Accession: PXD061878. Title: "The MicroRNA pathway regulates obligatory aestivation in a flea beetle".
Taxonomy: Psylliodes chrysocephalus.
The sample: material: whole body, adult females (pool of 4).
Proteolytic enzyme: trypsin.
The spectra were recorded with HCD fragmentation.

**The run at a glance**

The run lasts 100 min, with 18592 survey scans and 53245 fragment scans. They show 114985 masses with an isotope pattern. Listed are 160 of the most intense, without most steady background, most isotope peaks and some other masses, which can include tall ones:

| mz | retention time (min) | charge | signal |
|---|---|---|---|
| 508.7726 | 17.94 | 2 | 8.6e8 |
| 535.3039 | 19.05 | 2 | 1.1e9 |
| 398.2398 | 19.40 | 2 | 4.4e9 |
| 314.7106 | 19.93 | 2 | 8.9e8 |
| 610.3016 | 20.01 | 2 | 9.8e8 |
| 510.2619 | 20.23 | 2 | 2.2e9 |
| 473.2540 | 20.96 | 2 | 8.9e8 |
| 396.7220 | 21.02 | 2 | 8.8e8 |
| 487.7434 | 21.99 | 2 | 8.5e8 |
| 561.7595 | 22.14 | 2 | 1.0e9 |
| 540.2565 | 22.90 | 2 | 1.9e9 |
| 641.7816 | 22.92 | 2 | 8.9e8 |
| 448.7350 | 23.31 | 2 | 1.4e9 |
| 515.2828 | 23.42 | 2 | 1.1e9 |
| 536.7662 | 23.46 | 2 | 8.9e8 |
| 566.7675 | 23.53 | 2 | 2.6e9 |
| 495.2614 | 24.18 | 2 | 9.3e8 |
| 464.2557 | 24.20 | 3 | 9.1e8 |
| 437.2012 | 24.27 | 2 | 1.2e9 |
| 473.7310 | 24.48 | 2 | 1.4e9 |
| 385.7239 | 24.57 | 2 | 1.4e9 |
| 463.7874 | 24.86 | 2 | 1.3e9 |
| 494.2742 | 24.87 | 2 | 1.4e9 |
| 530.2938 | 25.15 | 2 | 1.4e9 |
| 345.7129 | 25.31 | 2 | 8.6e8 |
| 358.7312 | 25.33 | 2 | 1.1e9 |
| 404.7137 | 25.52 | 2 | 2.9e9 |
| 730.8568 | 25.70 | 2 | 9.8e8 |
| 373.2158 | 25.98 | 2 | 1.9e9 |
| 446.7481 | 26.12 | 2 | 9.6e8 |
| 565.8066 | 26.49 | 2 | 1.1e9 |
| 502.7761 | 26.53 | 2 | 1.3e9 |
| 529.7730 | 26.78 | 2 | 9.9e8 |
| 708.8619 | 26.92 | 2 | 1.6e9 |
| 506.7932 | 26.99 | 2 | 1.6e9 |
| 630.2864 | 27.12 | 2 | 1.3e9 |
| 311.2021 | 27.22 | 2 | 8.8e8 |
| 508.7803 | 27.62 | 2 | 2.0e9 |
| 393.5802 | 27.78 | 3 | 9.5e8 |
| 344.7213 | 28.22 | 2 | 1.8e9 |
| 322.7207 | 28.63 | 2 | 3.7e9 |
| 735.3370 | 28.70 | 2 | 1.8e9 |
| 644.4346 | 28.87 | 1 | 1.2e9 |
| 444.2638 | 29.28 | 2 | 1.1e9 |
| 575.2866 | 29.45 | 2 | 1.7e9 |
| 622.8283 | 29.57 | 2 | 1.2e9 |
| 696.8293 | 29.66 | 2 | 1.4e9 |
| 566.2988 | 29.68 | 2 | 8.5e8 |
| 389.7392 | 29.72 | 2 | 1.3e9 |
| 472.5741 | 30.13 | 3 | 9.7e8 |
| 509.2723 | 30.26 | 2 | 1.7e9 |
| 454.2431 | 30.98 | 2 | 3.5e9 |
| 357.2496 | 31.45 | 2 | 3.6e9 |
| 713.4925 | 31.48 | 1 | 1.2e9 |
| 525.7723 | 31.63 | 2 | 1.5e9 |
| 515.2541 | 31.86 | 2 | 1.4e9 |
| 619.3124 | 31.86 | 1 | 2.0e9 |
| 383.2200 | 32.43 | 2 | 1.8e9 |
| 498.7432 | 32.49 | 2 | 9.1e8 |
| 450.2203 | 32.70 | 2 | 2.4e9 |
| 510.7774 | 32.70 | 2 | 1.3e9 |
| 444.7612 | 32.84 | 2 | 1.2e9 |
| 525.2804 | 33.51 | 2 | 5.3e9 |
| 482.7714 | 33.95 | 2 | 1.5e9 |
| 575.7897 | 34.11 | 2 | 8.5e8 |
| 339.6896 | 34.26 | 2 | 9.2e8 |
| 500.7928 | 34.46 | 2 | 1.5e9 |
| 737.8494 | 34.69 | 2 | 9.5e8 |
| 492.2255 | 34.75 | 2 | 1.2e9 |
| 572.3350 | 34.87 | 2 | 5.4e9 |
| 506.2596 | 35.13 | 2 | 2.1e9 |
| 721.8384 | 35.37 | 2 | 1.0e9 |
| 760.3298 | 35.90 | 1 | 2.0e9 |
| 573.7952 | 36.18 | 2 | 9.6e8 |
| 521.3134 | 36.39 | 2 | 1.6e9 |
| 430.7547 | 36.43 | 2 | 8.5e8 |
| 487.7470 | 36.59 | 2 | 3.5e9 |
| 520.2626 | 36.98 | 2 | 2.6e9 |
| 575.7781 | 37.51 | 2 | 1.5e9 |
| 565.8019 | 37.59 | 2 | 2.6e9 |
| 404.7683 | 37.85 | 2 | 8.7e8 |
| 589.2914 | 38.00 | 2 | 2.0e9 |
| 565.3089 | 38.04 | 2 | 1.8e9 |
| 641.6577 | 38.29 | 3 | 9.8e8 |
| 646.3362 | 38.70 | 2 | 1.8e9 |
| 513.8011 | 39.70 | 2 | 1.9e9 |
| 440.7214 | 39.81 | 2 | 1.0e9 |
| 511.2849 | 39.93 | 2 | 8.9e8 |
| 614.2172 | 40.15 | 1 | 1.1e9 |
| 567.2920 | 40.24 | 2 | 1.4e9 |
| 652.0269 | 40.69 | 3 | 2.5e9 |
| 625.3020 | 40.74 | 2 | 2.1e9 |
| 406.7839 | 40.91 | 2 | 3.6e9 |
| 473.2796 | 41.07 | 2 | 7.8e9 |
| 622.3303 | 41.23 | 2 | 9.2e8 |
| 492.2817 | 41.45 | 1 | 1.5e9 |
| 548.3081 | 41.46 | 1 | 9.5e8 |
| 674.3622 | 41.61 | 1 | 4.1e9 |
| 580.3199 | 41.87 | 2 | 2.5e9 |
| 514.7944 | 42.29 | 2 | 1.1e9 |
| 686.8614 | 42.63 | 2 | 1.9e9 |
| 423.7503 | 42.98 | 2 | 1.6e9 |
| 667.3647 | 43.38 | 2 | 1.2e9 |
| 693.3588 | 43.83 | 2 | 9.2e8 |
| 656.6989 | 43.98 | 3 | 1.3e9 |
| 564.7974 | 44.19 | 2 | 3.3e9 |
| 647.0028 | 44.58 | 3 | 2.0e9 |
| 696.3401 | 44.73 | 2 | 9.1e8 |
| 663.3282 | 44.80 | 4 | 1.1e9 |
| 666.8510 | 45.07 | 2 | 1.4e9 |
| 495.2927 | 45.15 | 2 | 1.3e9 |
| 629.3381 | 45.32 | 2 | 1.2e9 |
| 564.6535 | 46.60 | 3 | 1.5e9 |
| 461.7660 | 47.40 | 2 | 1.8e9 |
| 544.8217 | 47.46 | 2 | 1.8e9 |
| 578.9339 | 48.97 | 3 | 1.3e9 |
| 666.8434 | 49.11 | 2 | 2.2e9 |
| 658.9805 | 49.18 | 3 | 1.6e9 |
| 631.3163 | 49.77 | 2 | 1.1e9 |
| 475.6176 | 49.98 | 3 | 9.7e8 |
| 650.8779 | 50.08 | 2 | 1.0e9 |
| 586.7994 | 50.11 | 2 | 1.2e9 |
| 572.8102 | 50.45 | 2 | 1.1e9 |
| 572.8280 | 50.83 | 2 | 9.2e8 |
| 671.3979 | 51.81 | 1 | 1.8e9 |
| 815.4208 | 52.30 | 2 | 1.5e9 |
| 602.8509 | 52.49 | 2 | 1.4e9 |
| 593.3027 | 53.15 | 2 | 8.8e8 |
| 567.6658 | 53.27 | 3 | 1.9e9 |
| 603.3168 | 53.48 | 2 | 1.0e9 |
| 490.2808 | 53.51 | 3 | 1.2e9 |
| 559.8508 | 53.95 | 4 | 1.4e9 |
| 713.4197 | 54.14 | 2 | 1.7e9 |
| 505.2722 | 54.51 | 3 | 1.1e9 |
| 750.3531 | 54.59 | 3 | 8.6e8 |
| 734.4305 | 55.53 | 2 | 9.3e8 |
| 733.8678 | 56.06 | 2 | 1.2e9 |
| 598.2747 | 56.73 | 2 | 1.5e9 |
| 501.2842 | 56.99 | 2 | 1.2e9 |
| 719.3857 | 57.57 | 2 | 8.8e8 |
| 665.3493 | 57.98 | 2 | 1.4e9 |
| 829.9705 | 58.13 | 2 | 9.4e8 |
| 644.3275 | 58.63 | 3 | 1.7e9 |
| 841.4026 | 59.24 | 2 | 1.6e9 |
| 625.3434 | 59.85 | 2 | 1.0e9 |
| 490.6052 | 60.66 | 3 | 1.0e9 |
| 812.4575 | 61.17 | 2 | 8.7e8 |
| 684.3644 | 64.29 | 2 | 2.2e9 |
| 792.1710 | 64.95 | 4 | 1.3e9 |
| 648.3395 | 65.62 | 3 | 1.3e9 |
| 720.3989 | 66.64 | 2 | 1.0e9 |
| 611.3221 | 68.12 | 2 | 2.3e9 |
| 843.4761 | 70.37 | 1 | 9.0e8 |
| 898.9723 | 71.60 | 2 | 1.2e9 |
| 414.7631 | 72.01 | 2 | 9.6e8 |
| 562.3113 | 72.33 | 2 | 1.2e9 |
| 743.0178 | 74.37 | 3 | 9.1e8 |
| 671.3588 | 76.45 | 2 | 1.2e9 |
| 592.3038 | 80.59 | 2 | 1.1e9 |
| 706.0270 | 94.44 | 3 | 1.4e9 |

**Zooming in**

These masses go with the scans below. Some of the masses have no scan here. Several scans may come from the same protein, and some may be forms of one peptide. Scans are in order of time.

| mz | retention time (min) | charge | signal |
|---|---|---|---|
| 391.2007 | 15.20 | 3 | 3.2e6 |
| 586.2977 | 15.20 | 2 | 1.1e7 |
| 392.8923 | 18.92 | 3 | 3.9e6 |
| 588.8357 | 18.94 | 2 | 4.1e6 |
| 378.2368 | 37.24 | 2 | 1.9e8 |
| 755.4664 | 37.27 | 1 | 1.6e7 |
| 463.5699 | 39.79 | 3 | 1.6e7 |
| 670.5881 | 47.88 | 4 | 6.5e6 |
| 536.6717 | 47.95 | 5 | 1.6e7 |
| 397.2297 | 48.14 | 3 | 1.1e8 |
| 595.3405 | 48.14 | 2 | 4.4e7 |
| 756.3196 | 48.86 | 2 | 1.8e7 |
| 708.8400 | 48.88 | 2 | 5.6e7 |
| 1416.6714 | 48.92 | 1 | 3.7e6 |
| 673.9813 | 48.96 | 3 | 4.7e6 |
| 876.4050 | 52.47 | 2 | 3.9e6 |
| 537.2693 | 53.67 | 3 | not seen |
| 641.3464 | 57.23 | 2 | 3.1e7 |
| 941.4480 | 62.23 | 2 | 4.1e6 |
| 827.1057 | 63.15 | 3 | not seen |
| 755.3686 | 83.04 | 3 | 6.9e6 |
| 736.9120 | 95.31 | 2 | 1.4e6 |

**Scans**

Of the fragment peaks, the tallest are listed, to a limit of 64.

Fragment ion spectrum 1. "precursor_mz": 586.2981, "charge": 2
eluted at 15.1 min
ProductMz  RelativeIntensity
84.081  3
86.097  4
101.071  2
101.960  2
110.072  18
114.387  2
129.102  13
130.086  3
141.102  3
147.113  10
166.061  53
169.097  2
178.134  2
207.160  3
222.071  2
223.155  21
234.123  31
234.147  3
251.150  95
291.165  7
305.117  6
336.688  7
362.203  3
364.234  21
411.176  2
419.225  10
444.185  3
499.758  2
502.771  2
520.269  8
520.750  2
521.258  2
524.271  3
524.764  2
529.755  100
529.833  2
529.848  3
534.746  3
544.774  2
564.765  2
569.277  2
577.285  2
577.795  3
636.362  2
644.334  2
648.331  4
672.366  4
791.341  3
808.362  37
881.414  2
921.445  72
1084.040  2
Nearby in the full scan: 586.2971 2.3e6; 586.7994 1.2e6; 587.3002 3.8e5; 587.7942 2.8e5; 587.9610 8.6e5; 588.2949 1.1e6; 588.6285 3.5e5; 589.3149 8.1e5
Ions assigned: 147.113 is y1, 234.147 is y2, 291.165 is y3, 362.203 is y4, 419.225 is y5, 520.269 is y6, 648.331 is y7, 808.362 is y8, 921.445 is y9, 529.755 is y10 2+, 251.150 is b2, 364.234 is b3, 129.102 is y1-H2O, 130.086 is y1-NH3, 791.341 is y8-NH3, 520.750 is y10-H2O 2+, 223.155 is a2, 84.081 is immonium K-NH3, 86.097 is immonium L/I, 101.071 is immonium Q, 110.072 is immonium H
Proposed peptide: IHLC[Carbamidomethyl]QTGAGSK 0.99

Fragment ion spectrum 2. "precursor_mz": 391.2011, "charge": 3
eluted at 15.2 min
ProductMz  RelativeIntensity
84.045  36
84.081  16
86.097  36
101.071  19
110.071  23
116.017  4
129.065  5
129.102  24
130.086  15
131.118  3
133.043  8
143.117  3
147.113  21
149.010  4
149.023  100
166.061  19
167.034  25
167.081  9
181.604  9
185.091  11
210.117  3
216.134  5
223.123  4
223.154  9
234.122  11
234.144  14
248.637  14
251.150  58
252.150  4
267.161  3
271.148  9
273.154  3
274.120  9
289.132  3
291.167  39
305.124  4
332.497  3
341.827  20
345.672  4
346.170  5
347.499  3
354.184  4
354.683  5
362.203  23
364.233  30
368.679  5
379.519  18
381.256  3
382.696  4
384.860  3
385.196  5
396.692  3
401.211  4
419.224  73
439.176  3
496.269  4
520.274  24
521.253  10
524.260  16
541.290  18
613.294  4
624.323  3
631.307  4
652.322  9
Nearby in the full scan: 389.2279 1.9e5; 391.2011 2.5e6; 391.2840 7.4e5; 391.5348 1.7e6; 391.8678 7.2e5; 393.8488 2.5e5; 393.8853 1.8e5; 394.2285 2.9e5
Same neutral mass as scan 1, at another charge and at about the same time. The peaks in common include scan 1's b2, b3, y1, y2, y3, y4, y5 and y6.
Ions assigned: 147.113 is y1, 234.144 is y2, 291.167 is y3, 362.203 is y4, 181.604 is y4 2+, 419.224 is y5, 210.117 is y5 2+, 520.274 is y6, 251.150 is b2, 364.233 is b3, 524.260 is b4, 652.322 is b5, 129.102 is y1-H2O, 130.086 is y1-NH3, 216.134 is y2-H2O, 273.154 is y3-H2O, 401.211 is y5-H2O, 631.307 is y7-NH3, 368.679 is b6-NH3 2+, 396.692 is b7-H2O 2+, 223.154 is a2, 496.269 is a4, 385.196 is parent-H2O 3+, 129.065 is internal GA, 274.120 is internal LC[Carbamidomethyl], 84.045 is immonium Q-NH3, 84.081 is immonium K-NH3, 86.097 is immonium L/I, 101.071 is immonium Q, 110.071 is immonium H, 133.043 is immonium C(cam)
Proposed peptide: IHLC[Carbamidomethyl]QTGAGSK 0.99

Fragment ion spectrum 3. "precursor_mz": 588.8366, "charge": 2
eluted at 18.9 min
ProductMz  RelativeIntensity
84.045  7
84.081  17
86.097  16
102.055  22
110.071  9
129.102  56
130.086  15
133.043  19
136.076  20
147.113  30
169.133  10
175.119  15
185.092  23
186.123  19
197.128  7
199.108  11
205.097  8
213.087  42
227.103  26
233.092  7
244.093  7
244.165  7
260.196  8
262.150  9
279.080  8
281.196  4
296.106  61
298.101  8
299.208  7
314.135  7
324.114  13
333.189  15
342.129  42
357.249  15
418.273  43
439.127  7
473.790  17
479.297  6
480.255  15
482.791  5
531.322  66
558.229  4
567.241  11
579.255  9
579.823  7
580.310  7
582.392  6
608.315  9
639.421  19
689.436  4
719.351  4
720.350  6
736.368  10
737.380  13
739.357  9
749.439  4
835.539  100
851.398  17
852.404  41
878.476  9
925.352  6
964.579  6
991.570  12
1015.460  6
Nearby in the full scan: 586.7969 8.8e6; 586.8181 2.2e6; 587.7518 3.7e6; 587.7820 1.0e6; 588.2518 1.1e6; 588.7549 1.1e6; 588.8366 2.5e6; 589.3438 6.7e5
Ions assigned: 147.113 is y1, 260.196 is y2, 357.249 is y3, 582.392 is y5, 639.421 is y6, 835.539 is y8, 418.273 is y8 2+, 964.579 is y9, 482.791 is y9 2+, 531.322 is y10 2+, 213.087 is b2, 342.129 is b3, 129.102 is y1-H2O, 130.086 is y1-NH3, 473.790 is y9-H2O 2+, 324.114 is b3-H2O, 185.092 is a2, 314.135 is a3, 579.823 is parent-H2O 2+, 169.133 is internal PV-CO, 197.128 is internal PV, 199.108 is internal PE-CO, 227.103 is internal PE, 479.297 is internal PVGPK, 84.045 is immonium E-H2O, 84.081 is immonium K-NH3, 86.097 is immonium L/I, 102.055 is immonium E
Proposed peptide: DPEPVGPKPLK 0.99

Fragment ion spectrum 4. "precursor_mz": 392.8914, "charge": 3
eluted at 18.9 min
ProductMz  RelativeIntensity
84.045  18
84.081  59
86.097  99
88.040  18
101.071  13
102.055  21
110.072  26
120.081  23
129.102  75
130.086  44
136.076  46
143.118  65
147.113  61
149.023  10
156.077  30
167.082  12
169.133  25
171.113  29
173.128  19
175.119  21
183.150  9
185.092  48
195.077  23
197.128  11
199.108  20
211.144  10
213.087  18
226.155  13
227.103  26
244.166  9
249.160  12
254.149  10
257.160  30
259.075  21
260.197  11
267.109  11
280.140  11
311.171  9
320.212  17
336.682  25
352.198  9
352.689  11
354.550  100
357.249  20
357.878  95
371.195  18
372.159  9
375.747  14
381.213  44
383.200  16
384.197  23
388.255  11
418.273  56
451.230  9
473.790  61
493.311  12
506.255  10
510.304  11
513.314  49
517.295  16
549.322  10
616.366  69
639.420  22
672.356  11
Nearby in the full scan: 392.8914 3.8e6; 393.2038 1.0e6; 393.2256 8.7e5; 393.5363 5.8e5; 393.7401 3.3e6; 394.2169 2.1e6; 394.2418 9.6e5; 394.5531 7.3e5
Same neutral mass as scan 3, at another charge and at about the same time. Recurring here: that scan's b2, y1, y2, y3, y6 and y8 2+.
Ions assigned: 147.113 is y1, 260.197 is y2, 357.249 is y3, 639.420 is y6, 320.212 is y6 2+, 418.273 is y8 2+, 354.550 is y10 3+, 213.087 is b2, 129.102 is y1-H2O, 130.086 is y1-NH3, 473.790 is y9-H2O 2+, 195.077 is b2-H2O, 88.040 is a1, 185.092 is a2, 254.149 is internal PVG, 84.045 is immonium E-H2O, 84.081 is immonium K-NH3, 86.097 is immonium L/I, 102.055 is immonium E
Proposed peptide: DPEPVGPKPLK 0.99

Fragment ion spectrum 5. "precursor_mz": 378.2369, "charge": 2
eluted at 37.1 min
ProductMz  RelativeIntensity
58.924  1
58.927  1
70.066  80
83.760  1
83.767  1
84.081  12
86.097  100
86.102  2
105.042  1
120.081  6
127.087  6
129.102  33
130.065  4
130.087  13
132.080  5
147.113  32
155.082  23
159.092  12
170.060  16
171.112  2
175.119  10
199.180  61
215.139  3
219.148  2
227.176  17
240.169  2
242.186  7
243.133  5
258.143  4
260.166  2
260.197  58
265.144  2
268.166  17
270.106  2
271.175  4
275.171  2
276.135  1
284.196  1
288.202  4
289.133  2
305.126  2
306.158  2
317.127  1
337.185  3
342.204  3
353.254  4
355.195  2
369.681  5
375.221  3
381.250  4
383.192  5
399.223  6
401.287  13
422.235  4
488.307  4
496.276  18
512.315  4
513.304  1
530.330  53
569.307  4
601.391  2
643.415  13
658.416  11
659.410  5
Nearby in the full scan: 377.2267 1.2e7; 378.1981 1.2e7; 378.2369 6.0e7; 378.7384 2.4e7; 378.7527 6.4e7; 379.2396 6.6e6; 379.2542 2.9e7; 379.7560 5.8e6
Ions assigned: 147.113 is y1, 260.197 is y2, 375.221 is y3, 488.307 is y4, 601.391 is y5, 658.416 is y6, 155.082 is b2, 268.166 is b3, 381.250 is b4, 496.276 is b5, 129.102 is y1-H2O, 130.087 is y1-NH3, 242.186 is y2-H2O, 127.087 is a2, 240.169 is a3, 353.254 is a4, 171.112 is internal GL, 199.180 is internal LL-CO, 227.176 is internal LL, 284.196 is internal GLL, 342.204 is internal LLD, 399.223 is internal GLLD, 70.066 is immonium P, 84.081 is immonium K-NH3, 86.097 is immonium L/I
Proposed peptide: PGLLDLK 0.85

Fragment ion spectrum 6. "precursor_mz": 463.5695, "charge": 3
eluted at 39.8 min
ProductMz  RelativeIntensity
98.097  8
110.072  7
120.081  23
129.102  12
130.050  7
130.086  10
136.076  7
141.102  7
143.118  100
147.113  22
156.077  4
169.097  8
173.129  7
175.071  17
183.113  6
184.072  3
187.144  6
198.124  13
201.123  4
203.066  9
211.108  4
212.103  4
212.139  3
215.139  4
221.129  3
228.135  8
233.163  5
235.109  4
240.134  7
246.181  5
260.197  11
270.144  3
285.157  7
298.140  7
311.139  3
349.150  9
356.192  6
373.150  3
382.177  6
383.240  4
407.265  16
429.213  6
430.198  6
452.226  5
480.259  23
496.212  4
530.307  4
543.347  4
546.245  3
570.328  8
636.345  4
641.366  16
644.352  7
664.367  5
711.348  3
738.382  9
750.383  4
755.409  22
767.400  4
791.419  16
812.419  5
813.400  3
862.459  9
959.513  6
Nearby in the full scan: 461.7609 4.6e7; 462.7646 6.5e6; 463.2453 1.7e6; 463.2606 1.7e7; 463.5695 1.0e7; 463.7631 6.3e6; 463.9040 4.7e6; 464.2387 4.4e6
Ions assigned: 147.113 is y1, 862.459 is y6, 959.513 is y7, 480.259 is y7 2+, 201.123 is b2, 430.198 is b4, 129.102 is y1-H2O, 130.086 is y1-NH3, 183.113 is b2-H2O, 298.140 is b3-NH3, 173.129 is a2
Proposed peptide: ISNDPLWQKC[Carbamidomethyl]K 0.50

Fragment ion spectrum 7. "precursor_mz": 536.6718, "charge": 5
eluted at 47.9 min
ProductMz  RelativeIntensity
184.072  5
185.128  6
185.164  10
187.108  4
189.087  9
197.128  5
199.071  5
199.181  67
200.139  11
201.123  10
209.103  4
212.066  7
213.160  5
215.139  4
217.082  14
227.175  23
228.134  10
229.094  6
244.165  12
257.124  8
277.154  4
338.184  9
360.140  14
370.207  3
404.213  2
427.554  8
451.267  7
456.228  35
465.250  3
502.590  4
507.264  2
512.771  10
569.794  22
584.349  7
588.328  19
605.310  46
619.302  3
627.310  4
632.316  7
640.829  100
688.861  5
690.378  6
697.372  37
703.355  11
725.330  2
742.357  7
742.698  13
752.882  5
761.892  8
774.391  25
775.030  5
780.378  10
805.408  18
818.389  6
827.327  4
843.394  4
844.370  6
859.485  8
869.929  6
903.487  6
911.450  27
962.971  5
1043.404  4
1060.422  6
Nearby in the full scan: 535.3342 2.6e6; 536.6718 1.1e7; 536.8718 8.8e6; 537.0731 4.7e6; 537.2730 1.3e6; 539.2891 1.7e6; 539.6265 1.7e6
Ions assigned: 338.184 is y2, 451.267 is y3, 588.328 is y4, 703.355 is y5, 774.391 is y6, 911.450 is y7, 456.228 is y7 2+, 512.771 is y8 2+, 569.794 is y9 2+, 605.310 is y10 2+, 640.829 is y11 2+, 427.554 is y11 3+, 697.372 is y12 2+, 465.250 is y12 3+, 761.892 is y13 2+, 805.408 is y14 2+, 869.929 is y15 2+, 962.971 is y16 2+, 742.357 is y19 3+, 780.378 is y20 3+, 818.389 is y21 3+, 227.175 is b2, 627.310 is b6, 632.316 is y11-NH3 2+, 688.861 is y12-NH3 2+, 752.882 is y13-H2O 2+, 199.181 is a2, 185.128 is internal IA, 189.087 is internal ES-CO, 199.071 is internal ES-H2O, 200.139 is internal LN-CO, 209.103 is internal HA, 217.082 is internal ES, 228.134 is internal LN, 229.094 is internal NN, 257.124 is internal AAN, 277.154 is internal LY, 370.207 is internal IAAN, 742.698 is y19 3+ M+1
Proposed peptide: LLNNGDKWESEIAANIHADHLYR 0.99

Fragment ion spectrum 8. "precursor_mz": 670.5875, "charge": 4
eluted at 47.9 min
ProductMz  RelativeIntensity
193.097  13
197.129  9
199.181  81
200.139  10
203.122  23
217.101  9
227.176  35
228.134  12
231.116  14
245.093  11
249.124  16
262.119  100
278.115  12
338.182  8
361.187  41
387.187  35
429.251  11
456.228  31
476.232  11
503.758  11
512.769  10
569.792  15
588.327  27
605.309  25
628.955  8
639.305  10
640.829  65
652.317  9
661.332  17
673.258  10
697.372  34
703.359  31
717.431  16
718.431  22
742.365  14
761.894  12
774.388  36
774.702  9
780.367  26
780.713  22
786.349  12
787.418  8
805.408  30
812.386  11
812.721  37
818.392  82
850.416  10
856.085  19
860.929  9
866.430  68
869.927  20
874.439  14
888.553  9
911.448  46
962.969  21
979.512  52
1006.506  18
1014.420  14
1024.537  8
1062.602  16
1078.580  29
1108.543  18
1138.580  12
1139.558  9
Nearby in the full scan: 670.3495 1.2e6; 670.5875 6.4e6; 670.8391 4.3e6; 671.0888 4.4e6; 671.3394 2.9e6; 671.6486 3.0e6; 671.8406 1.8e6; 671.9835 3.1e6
The same neutral mass as scan 7, in a different charge state and at about the same time. The peaks in common include scan 7's y11 2+, y12 2+, y13 2+, y14 2+, y15 2+, y16 2+, y19 3+ and y21 3+.
Ions assigned: 338.182 is y2, 588.327 is y4, 703.359 is y5, 774.388 is y6, 911.448 is y7, 456.228 is y7 2+, 1024.537 is y8, 512.769 is y8 2+, 1138.580 is y9, 569.792 is y9 2+, 605.309 is y10 2+, 640.829 is y11 2+, 697.372 is y12 2+, 761.894 is y13 2+, 805.408 is y14 2+, 869.927 is y15 2+, 962.969 is y16 2+, 742.365 is y19 3+, 818.392 is y21 3+, 856.085 is y22 3+, 227.176 is b2, 860.929 is y15-H2O 2+, 1139.558 is b10-H2O, 199.181 is a2, 200.139 is internal LN-CO, 228.134 is internal LN
Proposed peptide: LLNNGDKWESEIAANIHADHLYR 0.99

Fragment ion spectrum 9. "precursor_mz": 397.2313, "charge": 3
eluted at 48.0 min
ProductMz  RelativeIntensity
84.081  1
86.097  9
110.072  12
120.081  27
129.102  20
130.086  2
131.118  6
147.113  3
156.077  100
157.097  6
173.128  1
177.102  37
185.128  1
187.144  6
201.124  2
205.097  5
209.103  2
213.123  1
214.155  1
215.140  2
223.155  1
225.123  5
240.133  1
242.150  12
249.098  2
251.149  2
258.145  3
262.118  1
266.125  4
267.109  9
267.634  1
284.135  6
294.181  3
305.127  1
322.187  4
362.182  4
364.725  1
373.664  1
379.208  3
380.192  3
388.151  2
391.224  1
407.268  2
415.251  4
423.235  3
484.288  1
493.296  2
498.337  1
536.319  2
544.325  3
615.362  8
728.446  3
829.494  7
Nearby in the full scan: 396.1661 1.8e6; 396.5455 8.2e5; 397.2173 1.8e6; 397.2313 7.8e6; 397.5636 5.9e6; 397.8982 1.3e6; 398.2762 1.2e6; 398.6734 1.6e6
Ions assigned: 147.113 is y1, 294.181 is y2, 407.268 is y3, 544.325 is y4, 615.362 is y5, 728.446 is y6, 364.725 is y6 2+, 829.494 is y7, 415.251 is y7 2+, 493.296 is y9 2+, 205.097 is b2, 262.118 is b3, 129.102 is y1-H2O, 130.086 is y1-NH3, 484.288 is y9-H2O 2+, 177.102 is a2, 391.224 is parent-H2O 3+, 240.133 is internal GVT-H2O, 258.145 is internal GVT, 322.187 is internal LAH, 423.235 is internal TLAH, 84.081 is immonium K-NH3, 86.097 is immonium L/I, 110.072 is immonium H, 120.081 is immonium F
Proposed peptide: GFGVTLAHIFK 0.90

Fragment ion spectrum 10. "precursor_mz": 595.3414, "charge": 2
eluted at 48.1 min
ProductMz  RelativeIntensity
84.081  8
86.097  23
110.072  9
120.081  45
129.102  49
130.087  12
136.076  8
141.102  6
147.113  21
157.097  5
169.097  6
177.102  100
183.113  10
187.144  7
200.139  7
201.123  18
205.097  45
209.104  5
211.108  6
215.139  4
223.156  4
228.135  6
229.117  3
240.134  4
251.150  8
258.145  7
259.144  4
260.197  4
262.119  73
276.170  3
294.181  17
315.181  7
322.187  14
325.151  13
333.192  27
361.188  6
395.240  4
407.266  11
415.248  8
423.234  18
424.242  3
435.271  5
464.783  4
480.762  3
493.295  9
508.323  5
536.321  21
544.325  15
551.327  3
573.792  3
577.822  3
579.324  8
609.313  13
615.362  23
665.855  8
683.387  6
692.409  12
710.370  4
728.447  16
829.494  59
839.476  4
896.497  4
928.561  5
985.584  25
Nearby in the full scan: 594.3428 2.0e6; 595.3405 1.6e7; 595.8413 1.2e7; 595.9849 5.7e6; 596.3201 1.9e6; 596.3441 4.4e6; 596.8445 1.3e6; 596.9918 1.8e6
The same neutral mass as scan 9, in a different charge state and at about the same time. The peaks in common include scan 9's y2, y3, y4, y5, y6, y7, y7 2+ and y9 2+.
Ions assigned: 147.113 is y1, 294.181 is y2, 407.266 is y3, 544.325 is y4, 615.362 is y5, 728.447 is y6, 829.494 is y7, 415.248 is y7 2+, 928.561 is y8, 464.783 is y8 2+, 985.584 is y9, 493.295 is y9 2+, 205.097 is b2, 262.119 is b3, 361.188 is b4, 896.497 is b9, 129.102 is y1-H2O, 130.087 is y1-NH3, 276.170 is y2-H2O, 177.102 is a2, 333.192 is a4, 157.097 is internal GV, 183.113 is internal VT-H2O, 187.144 is internal TL-CO, 201.123 is internal VT, 209.104 is internal AH, 215.139 is internal TL, 223.156 is internal HI-CO, 240.134 is internal GVT-H2O, 251.150 is internal HI, 258.145 is internal GVT, 322.187 is internal LAH, 423.234 is internal TLAH, 435.271 is internal LAHI, 84.081 is immonium K-NH3, 86.097 is immonium L/I, 110.072 is immonium H, 120.081 is immonium F
Proposed peptide: GFGVTLAHIFK 0.99

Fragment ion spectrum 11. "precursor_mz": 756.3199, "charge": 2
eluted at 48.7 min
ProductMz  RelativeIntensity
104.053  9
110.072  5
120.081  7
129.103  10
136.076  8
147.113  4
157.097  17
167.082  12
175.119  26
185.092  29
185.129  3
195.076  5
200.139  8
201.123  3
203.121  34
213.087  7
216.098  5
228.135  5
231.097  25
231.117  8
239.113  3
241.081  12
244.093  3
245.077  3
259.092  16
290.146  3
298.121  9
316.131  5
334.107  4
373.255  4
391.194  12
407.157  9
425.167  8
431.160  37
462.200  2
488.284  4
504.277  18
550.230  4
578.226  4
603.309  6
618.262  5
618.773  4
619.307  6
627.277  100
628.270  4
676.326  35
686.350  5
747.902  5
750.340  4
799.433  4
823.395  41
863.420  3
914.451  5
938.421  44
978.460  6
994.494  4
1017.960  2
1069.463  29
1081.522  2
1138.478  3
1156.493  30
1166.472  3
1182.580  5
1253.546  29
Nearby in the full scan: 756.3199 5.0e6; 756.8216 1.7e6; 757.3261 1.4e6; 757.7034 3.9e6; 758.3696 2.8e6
Ions assigned: 175.119 is y1, 290.146 is y2, 391.194 is y3, 504.277 is y4, 619.307 is y5, 676.326 is y6, 823.395 is y7, 938.421 is y8, 1069.463 is y9, 1156.493 is y10, 1253.546 is y11, 627.277 is y11 2+, 259.092 is b2, 1138.478 is y10-H2O, 241.081 is b2-H2O, 425.167 is b4-H2O, 231.097 is a2, 157.097 is internal PS-CO, 167.082 is internal PS-H2O, 185.092 is internal PS, 298.121 is internal PSM-H2O, 316.131 is internal PSM, 334.107 is internal SMD, 431.160 is internal PSMD, 578.226 is internal PSMDF, 104.053 is immonium M, 120.081 is immonium F
Proposed peptide: EEPSMDFGDITDR 0.99

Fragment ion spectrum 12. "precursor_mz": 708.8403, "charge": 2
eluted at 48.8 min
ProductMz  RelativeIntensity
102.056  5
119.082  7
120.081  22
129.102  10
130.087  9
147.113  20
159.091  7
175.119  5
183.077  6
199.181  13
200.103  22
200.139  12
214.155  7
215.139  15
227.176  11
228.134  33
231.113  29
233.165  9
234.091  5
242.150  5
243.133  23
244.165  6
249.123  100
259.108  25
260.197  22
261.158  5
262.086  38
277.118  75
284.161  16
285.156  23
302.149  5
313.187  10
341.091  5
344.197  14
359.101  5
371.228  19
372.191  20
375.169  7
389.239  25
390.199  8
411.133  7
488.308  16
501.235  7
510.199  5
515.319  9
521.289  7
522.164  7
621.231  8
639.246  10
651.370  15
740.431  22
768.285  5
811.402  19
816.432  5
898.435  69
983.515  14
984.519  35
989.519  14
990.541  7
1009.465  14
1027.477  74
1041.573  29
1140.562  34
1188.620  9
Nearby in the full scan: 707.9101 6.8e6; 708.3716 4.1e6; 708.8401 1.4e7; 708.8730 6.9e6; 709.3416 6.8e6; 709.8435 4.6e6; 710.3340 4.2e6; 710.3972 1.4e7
Ions assigned: 147.113 is y1, 260.197 is y2, 389.239 is y3, 488.308 is y4, 651.370 is y5, 811.402 is y6, 898.435 is y7, 1027.477 is y8, 1140.562 is y9, 277.118 is b2, 390.199 is b3, 129.102 is y1-H2O, 130.087 is y1-NH3, 371.228 is y3-H2O, 1009.465 is y8-H2O, 259.108 is b2-H2O, 372.191 is b3-H2O, 501.235 is b4-H2O, 102.056 is a1, 249.123 is a2, 215.139 is internal IE-CO, 233.165 is internal FI-CO, 243.133 is internal IE, 261.158 is internal FI, 411.133 is internal SC[Carbamidomethyl]Y, 510.199 is internal SC[Carbamidomethyl]YV, 120.081 is immonium F
Proposed peptide: EFIESC[Carbamidomethyl]YVELK 0.99

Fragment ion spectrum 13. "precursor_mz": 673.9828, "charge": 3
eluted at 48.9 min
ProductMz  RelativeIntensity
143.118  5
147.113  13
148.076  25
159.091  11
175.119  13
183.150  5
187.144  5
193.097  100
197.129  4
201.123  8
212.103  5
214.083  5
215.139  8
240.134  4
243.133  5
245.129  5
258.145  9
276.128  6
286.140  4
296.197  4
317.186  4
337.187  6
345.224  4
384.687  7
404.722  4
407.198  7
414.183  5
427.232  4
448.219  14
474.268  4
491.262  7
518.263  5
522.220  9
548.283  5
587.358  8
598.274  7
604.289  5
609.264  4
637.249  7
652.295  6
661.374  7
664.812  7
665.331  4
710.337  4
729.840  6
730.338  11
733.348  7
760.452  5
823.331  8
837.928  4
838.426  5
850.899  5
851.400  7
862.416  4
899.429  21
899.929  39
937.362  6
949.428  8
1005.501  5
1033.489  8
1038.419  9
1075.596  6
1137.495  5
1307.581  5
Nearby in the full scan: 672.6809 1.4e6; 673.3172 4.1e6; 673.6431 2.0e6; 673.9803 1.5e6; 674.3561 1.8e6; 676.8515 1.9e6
Ions assigned: 175.119 is y1, 518.263 is y4, 733.348 is y6, 949.428 is y8
Proposed peptide: FQVFEQYQSESQDLDR picked at isotope +1 0.55 / GTRGEHTEAEGGVYDISNK 0.05
The evidence is split between these peptides.

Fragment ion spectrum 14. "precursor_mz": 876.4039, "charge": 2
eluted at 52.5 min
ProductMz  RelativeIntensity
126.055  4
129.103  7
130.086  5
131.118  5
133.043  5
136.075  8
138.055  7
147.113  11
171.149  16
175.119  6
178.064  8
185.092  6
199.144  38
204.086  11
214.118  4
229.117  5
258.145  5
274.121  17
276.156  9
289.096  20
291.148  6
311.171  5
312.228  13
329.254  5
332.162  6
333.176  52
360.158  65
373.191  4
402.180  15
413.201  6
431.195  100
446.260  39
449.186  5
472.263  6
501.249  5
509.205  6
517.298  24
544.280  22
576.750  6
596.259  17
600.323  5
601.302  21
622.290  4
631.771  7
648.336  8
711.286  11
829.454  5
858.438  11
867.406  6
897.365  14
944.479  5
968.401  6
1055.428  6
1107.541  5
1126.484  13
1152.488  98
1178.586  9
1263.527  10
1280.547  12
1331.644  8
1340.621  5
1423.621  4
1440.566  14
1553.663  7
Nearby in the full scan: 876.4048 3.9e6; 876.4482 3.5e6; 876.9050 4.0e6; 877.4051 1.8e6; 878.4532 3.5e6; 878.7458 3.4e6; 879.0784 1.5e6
Ions assigned: 175.119 is y1, 449.186 is y3, 596.259 is y4, 711.286 is y5, 897.365 is y6, 968.401 is y7, 1055.428 is y8, 1152.488 is y9, 576.750 is y9 2+, 1280.547 is y10, 1440.566 is y11, 1553.663 is y12, 199.144 is b2, 312.228 is b3, 472.263 is b4, 600.323 is b5, 1263.527 is y10-NH3, 631.771 is y10-H2O 2+, 171.149 is a2, 867.406 is parent-H2O 2+, 373.191 is internal VLC[Carbamidomethyl], 402.180 is internal LC[Carbamidomethyl]Q, 501.249 is internal VLC[Carbamidomethyl]Q, 133.043 is immonium C(cam)
Proposed peptide: VVLC[Carbamidomethyl]QPSAWDFC[Carbamidomethyl]NR 0.99

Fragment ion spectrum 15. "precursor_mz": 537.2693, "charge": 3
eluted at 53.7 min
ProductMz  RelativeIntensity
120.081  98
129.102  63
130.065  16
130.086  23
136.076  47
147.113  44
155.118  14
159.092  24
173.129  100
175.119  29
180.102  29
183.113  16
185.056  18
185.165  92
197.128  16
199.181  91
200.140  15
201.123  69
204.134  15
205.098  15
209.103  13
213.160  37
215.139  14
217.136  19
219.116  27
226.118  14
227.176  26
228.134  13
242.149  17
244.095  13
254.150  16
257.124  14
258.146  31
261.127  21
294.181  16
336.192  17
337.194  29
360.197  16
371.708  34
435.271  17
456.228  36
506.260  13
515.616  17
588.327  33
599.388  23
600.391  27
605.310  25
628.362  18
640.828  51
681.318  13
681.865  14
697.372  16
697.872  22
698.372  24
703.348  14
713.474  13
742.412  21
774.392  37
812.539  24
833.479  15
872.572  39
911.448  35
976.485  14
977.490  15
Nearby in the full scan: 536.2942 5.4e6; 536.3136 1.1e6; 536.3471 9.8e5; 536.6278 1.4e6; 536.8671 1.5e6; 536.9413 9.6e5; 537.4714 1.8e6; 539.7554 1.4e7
Against scan 8, the neutral mass is about 1069.53 Da lighter. Recurring here: that scan's y4, y5, y6, y7, y7 2+, y10 2+, y11 2+ and y12 2+.
Ions assigned: 175.119 is y1, 588.327 is y4, 703.348 is y5, 774.392 is y6, 911.448 is y7, 456.228 is y7 2+, 605.310 is y10 2+, 640.828 is y11 2+, 697.372 is y12 2+, 136.076 is immonium Y, 697.872 is y12 2+ M+1, 698.372 is y12 2+ M+2
Proposed peptide: SEIAANIHADHLYR 0.90

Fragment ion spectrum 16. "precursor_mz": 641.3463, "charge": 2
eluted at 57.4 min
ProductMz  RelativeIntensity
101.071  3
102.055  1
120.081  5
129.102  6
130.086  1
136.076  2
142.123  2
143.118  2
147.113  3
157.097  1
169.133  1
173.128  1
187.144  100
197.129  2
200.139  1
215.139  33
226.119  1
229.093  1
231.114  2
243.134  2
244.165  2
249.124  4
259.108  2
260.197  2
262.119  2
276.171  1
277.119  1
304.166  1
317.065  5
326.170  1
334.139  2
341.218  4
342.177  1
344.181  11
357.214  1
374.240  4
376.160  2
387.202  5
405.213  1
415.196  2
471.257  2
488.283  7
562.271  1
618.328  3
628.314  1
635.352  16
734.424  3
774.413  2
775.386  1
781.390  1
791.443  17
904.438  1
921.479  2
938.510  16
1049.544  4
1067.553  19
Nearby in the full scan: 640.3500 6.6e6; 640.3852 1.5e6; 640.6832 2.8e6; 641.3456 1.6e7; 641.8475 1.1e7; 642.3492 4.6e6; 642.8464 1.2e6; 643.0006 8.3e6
Ions assigned: none
Proposed peptide: not identified

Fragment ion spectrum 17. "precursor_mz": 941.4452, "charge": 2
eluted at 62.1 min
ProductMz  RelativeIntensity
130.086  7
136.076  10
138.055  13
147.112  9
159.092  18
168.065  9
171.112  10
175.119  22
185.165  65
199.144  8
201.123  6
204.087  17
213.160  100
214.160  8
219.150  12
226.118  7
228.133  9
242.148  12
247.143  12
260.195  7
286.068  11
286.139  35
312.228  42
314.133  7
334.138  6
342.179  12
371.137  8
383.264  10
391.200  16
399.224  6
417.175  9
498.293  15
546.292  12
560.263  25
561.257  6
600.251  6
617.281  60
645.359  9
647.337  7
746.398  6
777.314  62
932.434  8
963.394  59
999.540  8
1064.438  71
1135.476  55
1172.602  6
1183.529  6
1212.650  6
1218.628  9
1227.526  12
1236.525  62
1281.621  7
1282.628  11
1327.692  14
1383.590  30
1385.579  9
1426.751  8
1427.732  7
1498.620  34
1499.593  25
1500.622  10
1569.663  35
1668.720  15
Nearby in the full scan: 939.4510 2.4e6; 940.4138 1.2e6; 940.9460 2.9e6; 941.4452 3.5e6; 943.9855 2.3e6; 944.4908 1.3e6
Ions assigned: none
Proposed peptide: no reliable match

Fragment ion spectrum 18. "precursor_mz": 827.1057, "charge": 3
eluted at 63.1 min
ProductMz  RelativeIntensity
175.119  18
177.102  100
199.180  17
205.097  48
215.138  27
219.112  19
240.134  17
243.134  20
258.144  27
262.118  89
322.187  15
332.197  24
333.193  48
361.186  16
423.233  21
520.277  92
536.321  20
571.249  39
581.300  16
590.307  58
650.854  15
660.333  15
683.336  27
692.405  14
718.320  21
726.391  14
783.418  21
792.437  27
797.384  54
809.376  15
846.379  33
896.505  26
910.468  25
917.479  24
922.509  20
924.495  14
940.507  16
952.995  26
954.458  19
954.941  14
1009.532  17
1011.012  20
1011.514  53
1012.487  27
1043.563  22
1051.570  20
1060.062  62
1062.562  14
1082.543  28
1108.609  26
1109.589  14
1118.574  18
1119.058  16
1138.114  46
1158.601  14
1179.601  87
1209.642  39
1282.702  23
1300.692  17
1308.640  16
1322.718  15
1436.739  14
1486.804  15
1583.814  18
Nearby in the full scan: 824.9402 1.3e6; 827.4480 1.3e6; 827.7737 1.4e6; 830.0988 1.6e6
Compared with scan 9, the neutral mass is about 1289.62 Da heavier. The peaks in common include scan 9's b2 and b3. Shifted by that mass, divided by the ion's charge: that scan's y1 to 1436.739 (y12 here), y2 to 1583.814 (y13 here), y6 2+ to 1009.532 (y17 2+ here), y7 2+ to 1060.062 (y18 2+ here), y9 2+ to 1138.114 (y20 2+ here).
Ions assigned: 520.277 is y4, 683.336 is y5, 797.384 is y6, 910.468 is y7, 1011.514 is y8, 1082.543 is y9, 1179.601 is y10, 590.307 is y10 2+, 1308.640 is y11, 1436.739 is y12, 1583.814 is y13, 917.479 is y15 2+, 952.995 is y16 2+, 1009.532 is y17 2+, 1060.062 is y18 2+, 1109.589 is y19 2+, 1138.114 is y20 2+, 205.097 is b2, 262.118 is b3, 361.186 is b4, 783.418 is b8, 896.505 is b9, 1043.563 is b10, 1300.692 is b12, 650.854 is b12 2+, 258.144 is y2-H2O, 581.300 is y10-H2O 2+, 1051.570 is y18-NH3 2+, 1282.702 is b12-H2O, 726.391 is b14-NH3 2+, 1158.601 is b21-NH3 2+, 177.102 is a2, 333.193 is a4, 215.138 is internal TL, 322.187 is internal LAH, 423.233 is internal TLAH, 660.333 is internal PATINY
Proposed peptide: GFGVTLAHIFKEPATINYPFEK 0.99

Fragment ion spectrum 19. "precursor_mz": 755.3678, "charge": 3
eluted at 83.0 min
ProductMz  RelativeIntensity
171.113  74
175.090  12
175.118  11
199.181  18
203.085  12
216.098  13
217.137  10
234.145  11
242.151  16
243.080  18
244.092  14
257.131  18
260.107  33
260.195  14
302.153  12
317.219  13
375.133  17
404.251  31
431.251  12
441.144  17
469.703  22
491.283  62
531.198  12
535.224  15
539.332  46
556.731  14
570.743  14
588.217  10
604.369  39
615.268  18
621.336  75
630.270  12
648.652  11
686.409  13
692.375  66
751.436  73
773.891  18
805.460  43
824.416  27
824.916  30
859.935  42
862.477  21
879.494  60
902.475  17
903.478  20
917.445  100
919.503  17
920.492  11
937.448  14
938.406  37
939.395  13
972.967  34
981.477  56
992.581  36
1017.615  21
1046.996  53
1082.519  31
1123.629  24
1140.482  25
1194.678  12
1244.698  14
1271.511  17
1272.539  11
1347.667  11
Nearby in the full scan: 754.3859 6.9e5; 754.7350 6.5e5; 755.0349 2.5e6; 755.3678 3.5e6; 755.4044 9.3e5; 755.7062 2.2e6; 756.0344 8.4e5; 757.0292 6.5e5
Ions assigned: none
Proposed peptide: unassigned
Several fragments fit a peptide of similar m/z: SQDAEVGDGTTSVVLLAGEFLR (3+, m/z 755.39): 175.118 is y1, 216.098 is b2, 621.336 is y5, 630.270 is b6, 692.375 is y6, 805.460 is y7, 1017.615 is y9

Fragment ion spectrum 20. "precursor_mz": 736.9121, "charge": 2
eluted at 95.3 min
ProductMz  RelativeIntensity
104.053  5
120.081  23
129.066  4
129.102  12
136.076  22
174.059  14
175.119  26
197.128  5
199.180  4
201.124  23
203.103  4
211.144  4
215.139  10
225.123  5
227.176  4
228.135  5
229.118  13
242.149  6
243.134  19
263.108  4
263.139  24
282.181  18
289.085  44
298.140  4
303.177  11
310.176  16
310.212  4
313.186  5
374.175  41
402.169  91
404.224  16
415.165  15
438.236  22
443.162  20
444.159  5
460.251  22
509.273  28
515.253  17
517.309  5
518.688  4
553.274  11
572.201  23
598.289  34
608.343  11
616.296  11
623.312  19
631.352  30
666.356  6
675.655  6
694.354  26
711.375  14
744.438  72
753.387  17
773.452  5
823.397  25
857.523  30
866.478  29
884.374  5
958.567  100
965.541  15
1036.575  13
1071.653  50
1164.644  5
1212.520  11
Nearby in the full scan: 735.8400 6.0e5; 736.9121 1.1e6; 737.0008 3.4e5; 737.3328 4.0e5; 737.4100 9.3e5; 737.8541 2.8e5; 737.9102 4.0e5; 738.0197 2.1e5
Ions assigned: 175.119 is y1, 303.177 is y2, 404.224 is y3, 517.309 is y4, 631.352 is y5, 744.438 is y6, 857.523 is y7, 958.567 is y8, 1071.653 is y9, 174.059 is b1, 289.085 is b2, 402.169 is b3, 515.253 is b4, 616.296 is b5, 598.289 is b5-H2O, 711.375 is b6-H2O, 374.175 is a3, 197.128 is internal IT-H2O, 199.180 is internal II-CO, 201.124 is internal DI-CO, 215.139 is internal IT, 227.176 is internal II, 228.135 is internal IN, 229.118 is internal DI, 104.053 is immonium M
Proposed peptide: [Acetyl]-MDIITIINLTQR 0.99

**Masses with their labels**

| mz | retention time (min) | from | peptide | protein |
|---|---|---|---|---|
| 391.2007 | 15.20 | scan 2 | IHLC[Carbamidomethyl]QTGAGSK | NADH dehydrogenase [ubiquinone] 1 alpha subcomplex subunit 2 (A0A9P0GA39) |
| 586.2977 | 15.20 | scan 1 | IHLC[Carbamidomethyl]QTGAGSK | NADH dehydrogenase [ubiquinone] 1 alpha subcomplex subunit 2 (A0A9P0GA39) |
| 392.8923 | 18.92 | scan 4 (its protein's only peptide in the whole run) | DPEPVGPKPLK | LIM zinc-binding domain-containing protein (A0A9P0D013) (rests on one peptide) |
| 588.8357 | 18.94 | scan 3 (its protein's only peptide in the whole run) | DPEPVGPKPLK | LIM zinc-binding domain-containing protein (A0A9P0D013) (rests on one peptide) |
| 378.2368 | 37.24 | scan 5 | PGLLDLK | - |
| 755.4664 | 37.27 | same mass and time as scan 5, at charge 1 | PGLLDLK | - |
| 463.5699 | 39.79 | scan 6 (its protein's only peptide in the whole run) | ISNDPLWQKC[Carbamidomethyl]K (only a guess) | 5'-3' exoribonuclease 1 (A0A9P0D265), if the peptide is right (rests on one peptide) |
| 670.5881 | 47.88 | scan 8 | LLNNGDKWESEIAANIHADHLYR | 4Fe-4S ferredoxin-type domain-containing protein (A0A9P0DAB7) |
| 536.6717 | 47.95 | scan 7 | LLNNGDKWESEIAANIHADHLYR | 4Fe-4S ferredoxin-type domain-containing protein (A0A9P0DAB7) |
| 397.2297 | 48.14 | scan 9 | GFGVTLAHIFK | 4Fe-4S ferredoxin-type domain-containing protein (A0A9P0DAB7) |
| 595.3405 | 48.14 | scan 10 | GFGVTLAHIFK | 4Fe-4S ferredoxin-type domain-containing protein (A0A9P0DAB7) |
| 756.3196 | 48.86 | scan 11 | EEPSMDFGDITDR | 4Fe-4S ferredoxin-type domain-containing protein (A0A9P0DAB7) |
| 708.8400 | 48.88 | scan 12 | EFIESC[Carbamidomethyl]YVELK | NADH dehydrogenase [ubiquinone] 1 alpha subcomplex subunit 2 (A0A9P0GA39) |
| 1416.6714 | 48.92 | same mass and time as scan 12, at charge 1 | EFIESC[Carbamidomethyl]YVELK | NADH dehydrogenase [ubiquinone] 1 alpha subcomplex subunit 2 (A0A9P0GA39) |
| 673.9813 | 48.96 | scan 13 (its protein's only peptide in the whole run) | FQVFEQYQSESQDLDR picked at isotope +1 (uncertain) | LIM zinc-binding domain-containing protein (A0A9P0D013), if the peptide is right (rests on one peptide) |
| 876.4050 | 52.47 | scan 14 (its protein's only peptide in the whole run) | VVLC[Carbamidomethyl]QPSAWDFC[Carbamidomethyl]NR | Angiotensin-converting enzyme (A0A9P0D4W6) (rests on one peptide) |
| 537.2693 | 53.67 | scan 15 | SEIAANIHADHLYR | 4Fe-4S ferredoxin-type domain-containing protein (A0A9P0DAB7) |
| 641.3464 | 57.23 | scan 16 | no label | - |
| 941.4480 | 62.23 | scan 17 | no label | - |
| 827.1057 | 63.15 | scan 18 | GFGVTLAHIFKEPATINYPFEK | 4Fe-4S ferredoxin-type domain-containing protein (A0A9P0DAB7) |
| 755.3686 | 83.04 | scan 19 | no label | - |
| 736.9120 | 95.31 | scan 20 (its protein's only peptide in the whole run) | [Acetyl]-MDIITIINLTQR | Uncharacterized protein (A0A9P0CET9) (rests on one peptide) |

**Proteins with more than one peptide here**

- Scans 1, 2 and 12: 2 peptides of NADH dehydrogenase [ubiquinone] 1 alpha subcomplex subunit 2 (PSYICH_LOCUS3781, A0A9P0GA39). These scans cover residues 14-24 and 28-38 of its 91 residues.
- Scans 7, 8, 9, 10, 11, 15 and 18: 5 peptides of 4Fe-4S ferredoxin-type domain-containing protein (PSYICH_LOCUS15311, A0A9P0DAB7). These scans cover residues 45-57, 70-91 and 191-213 of its 213 residues.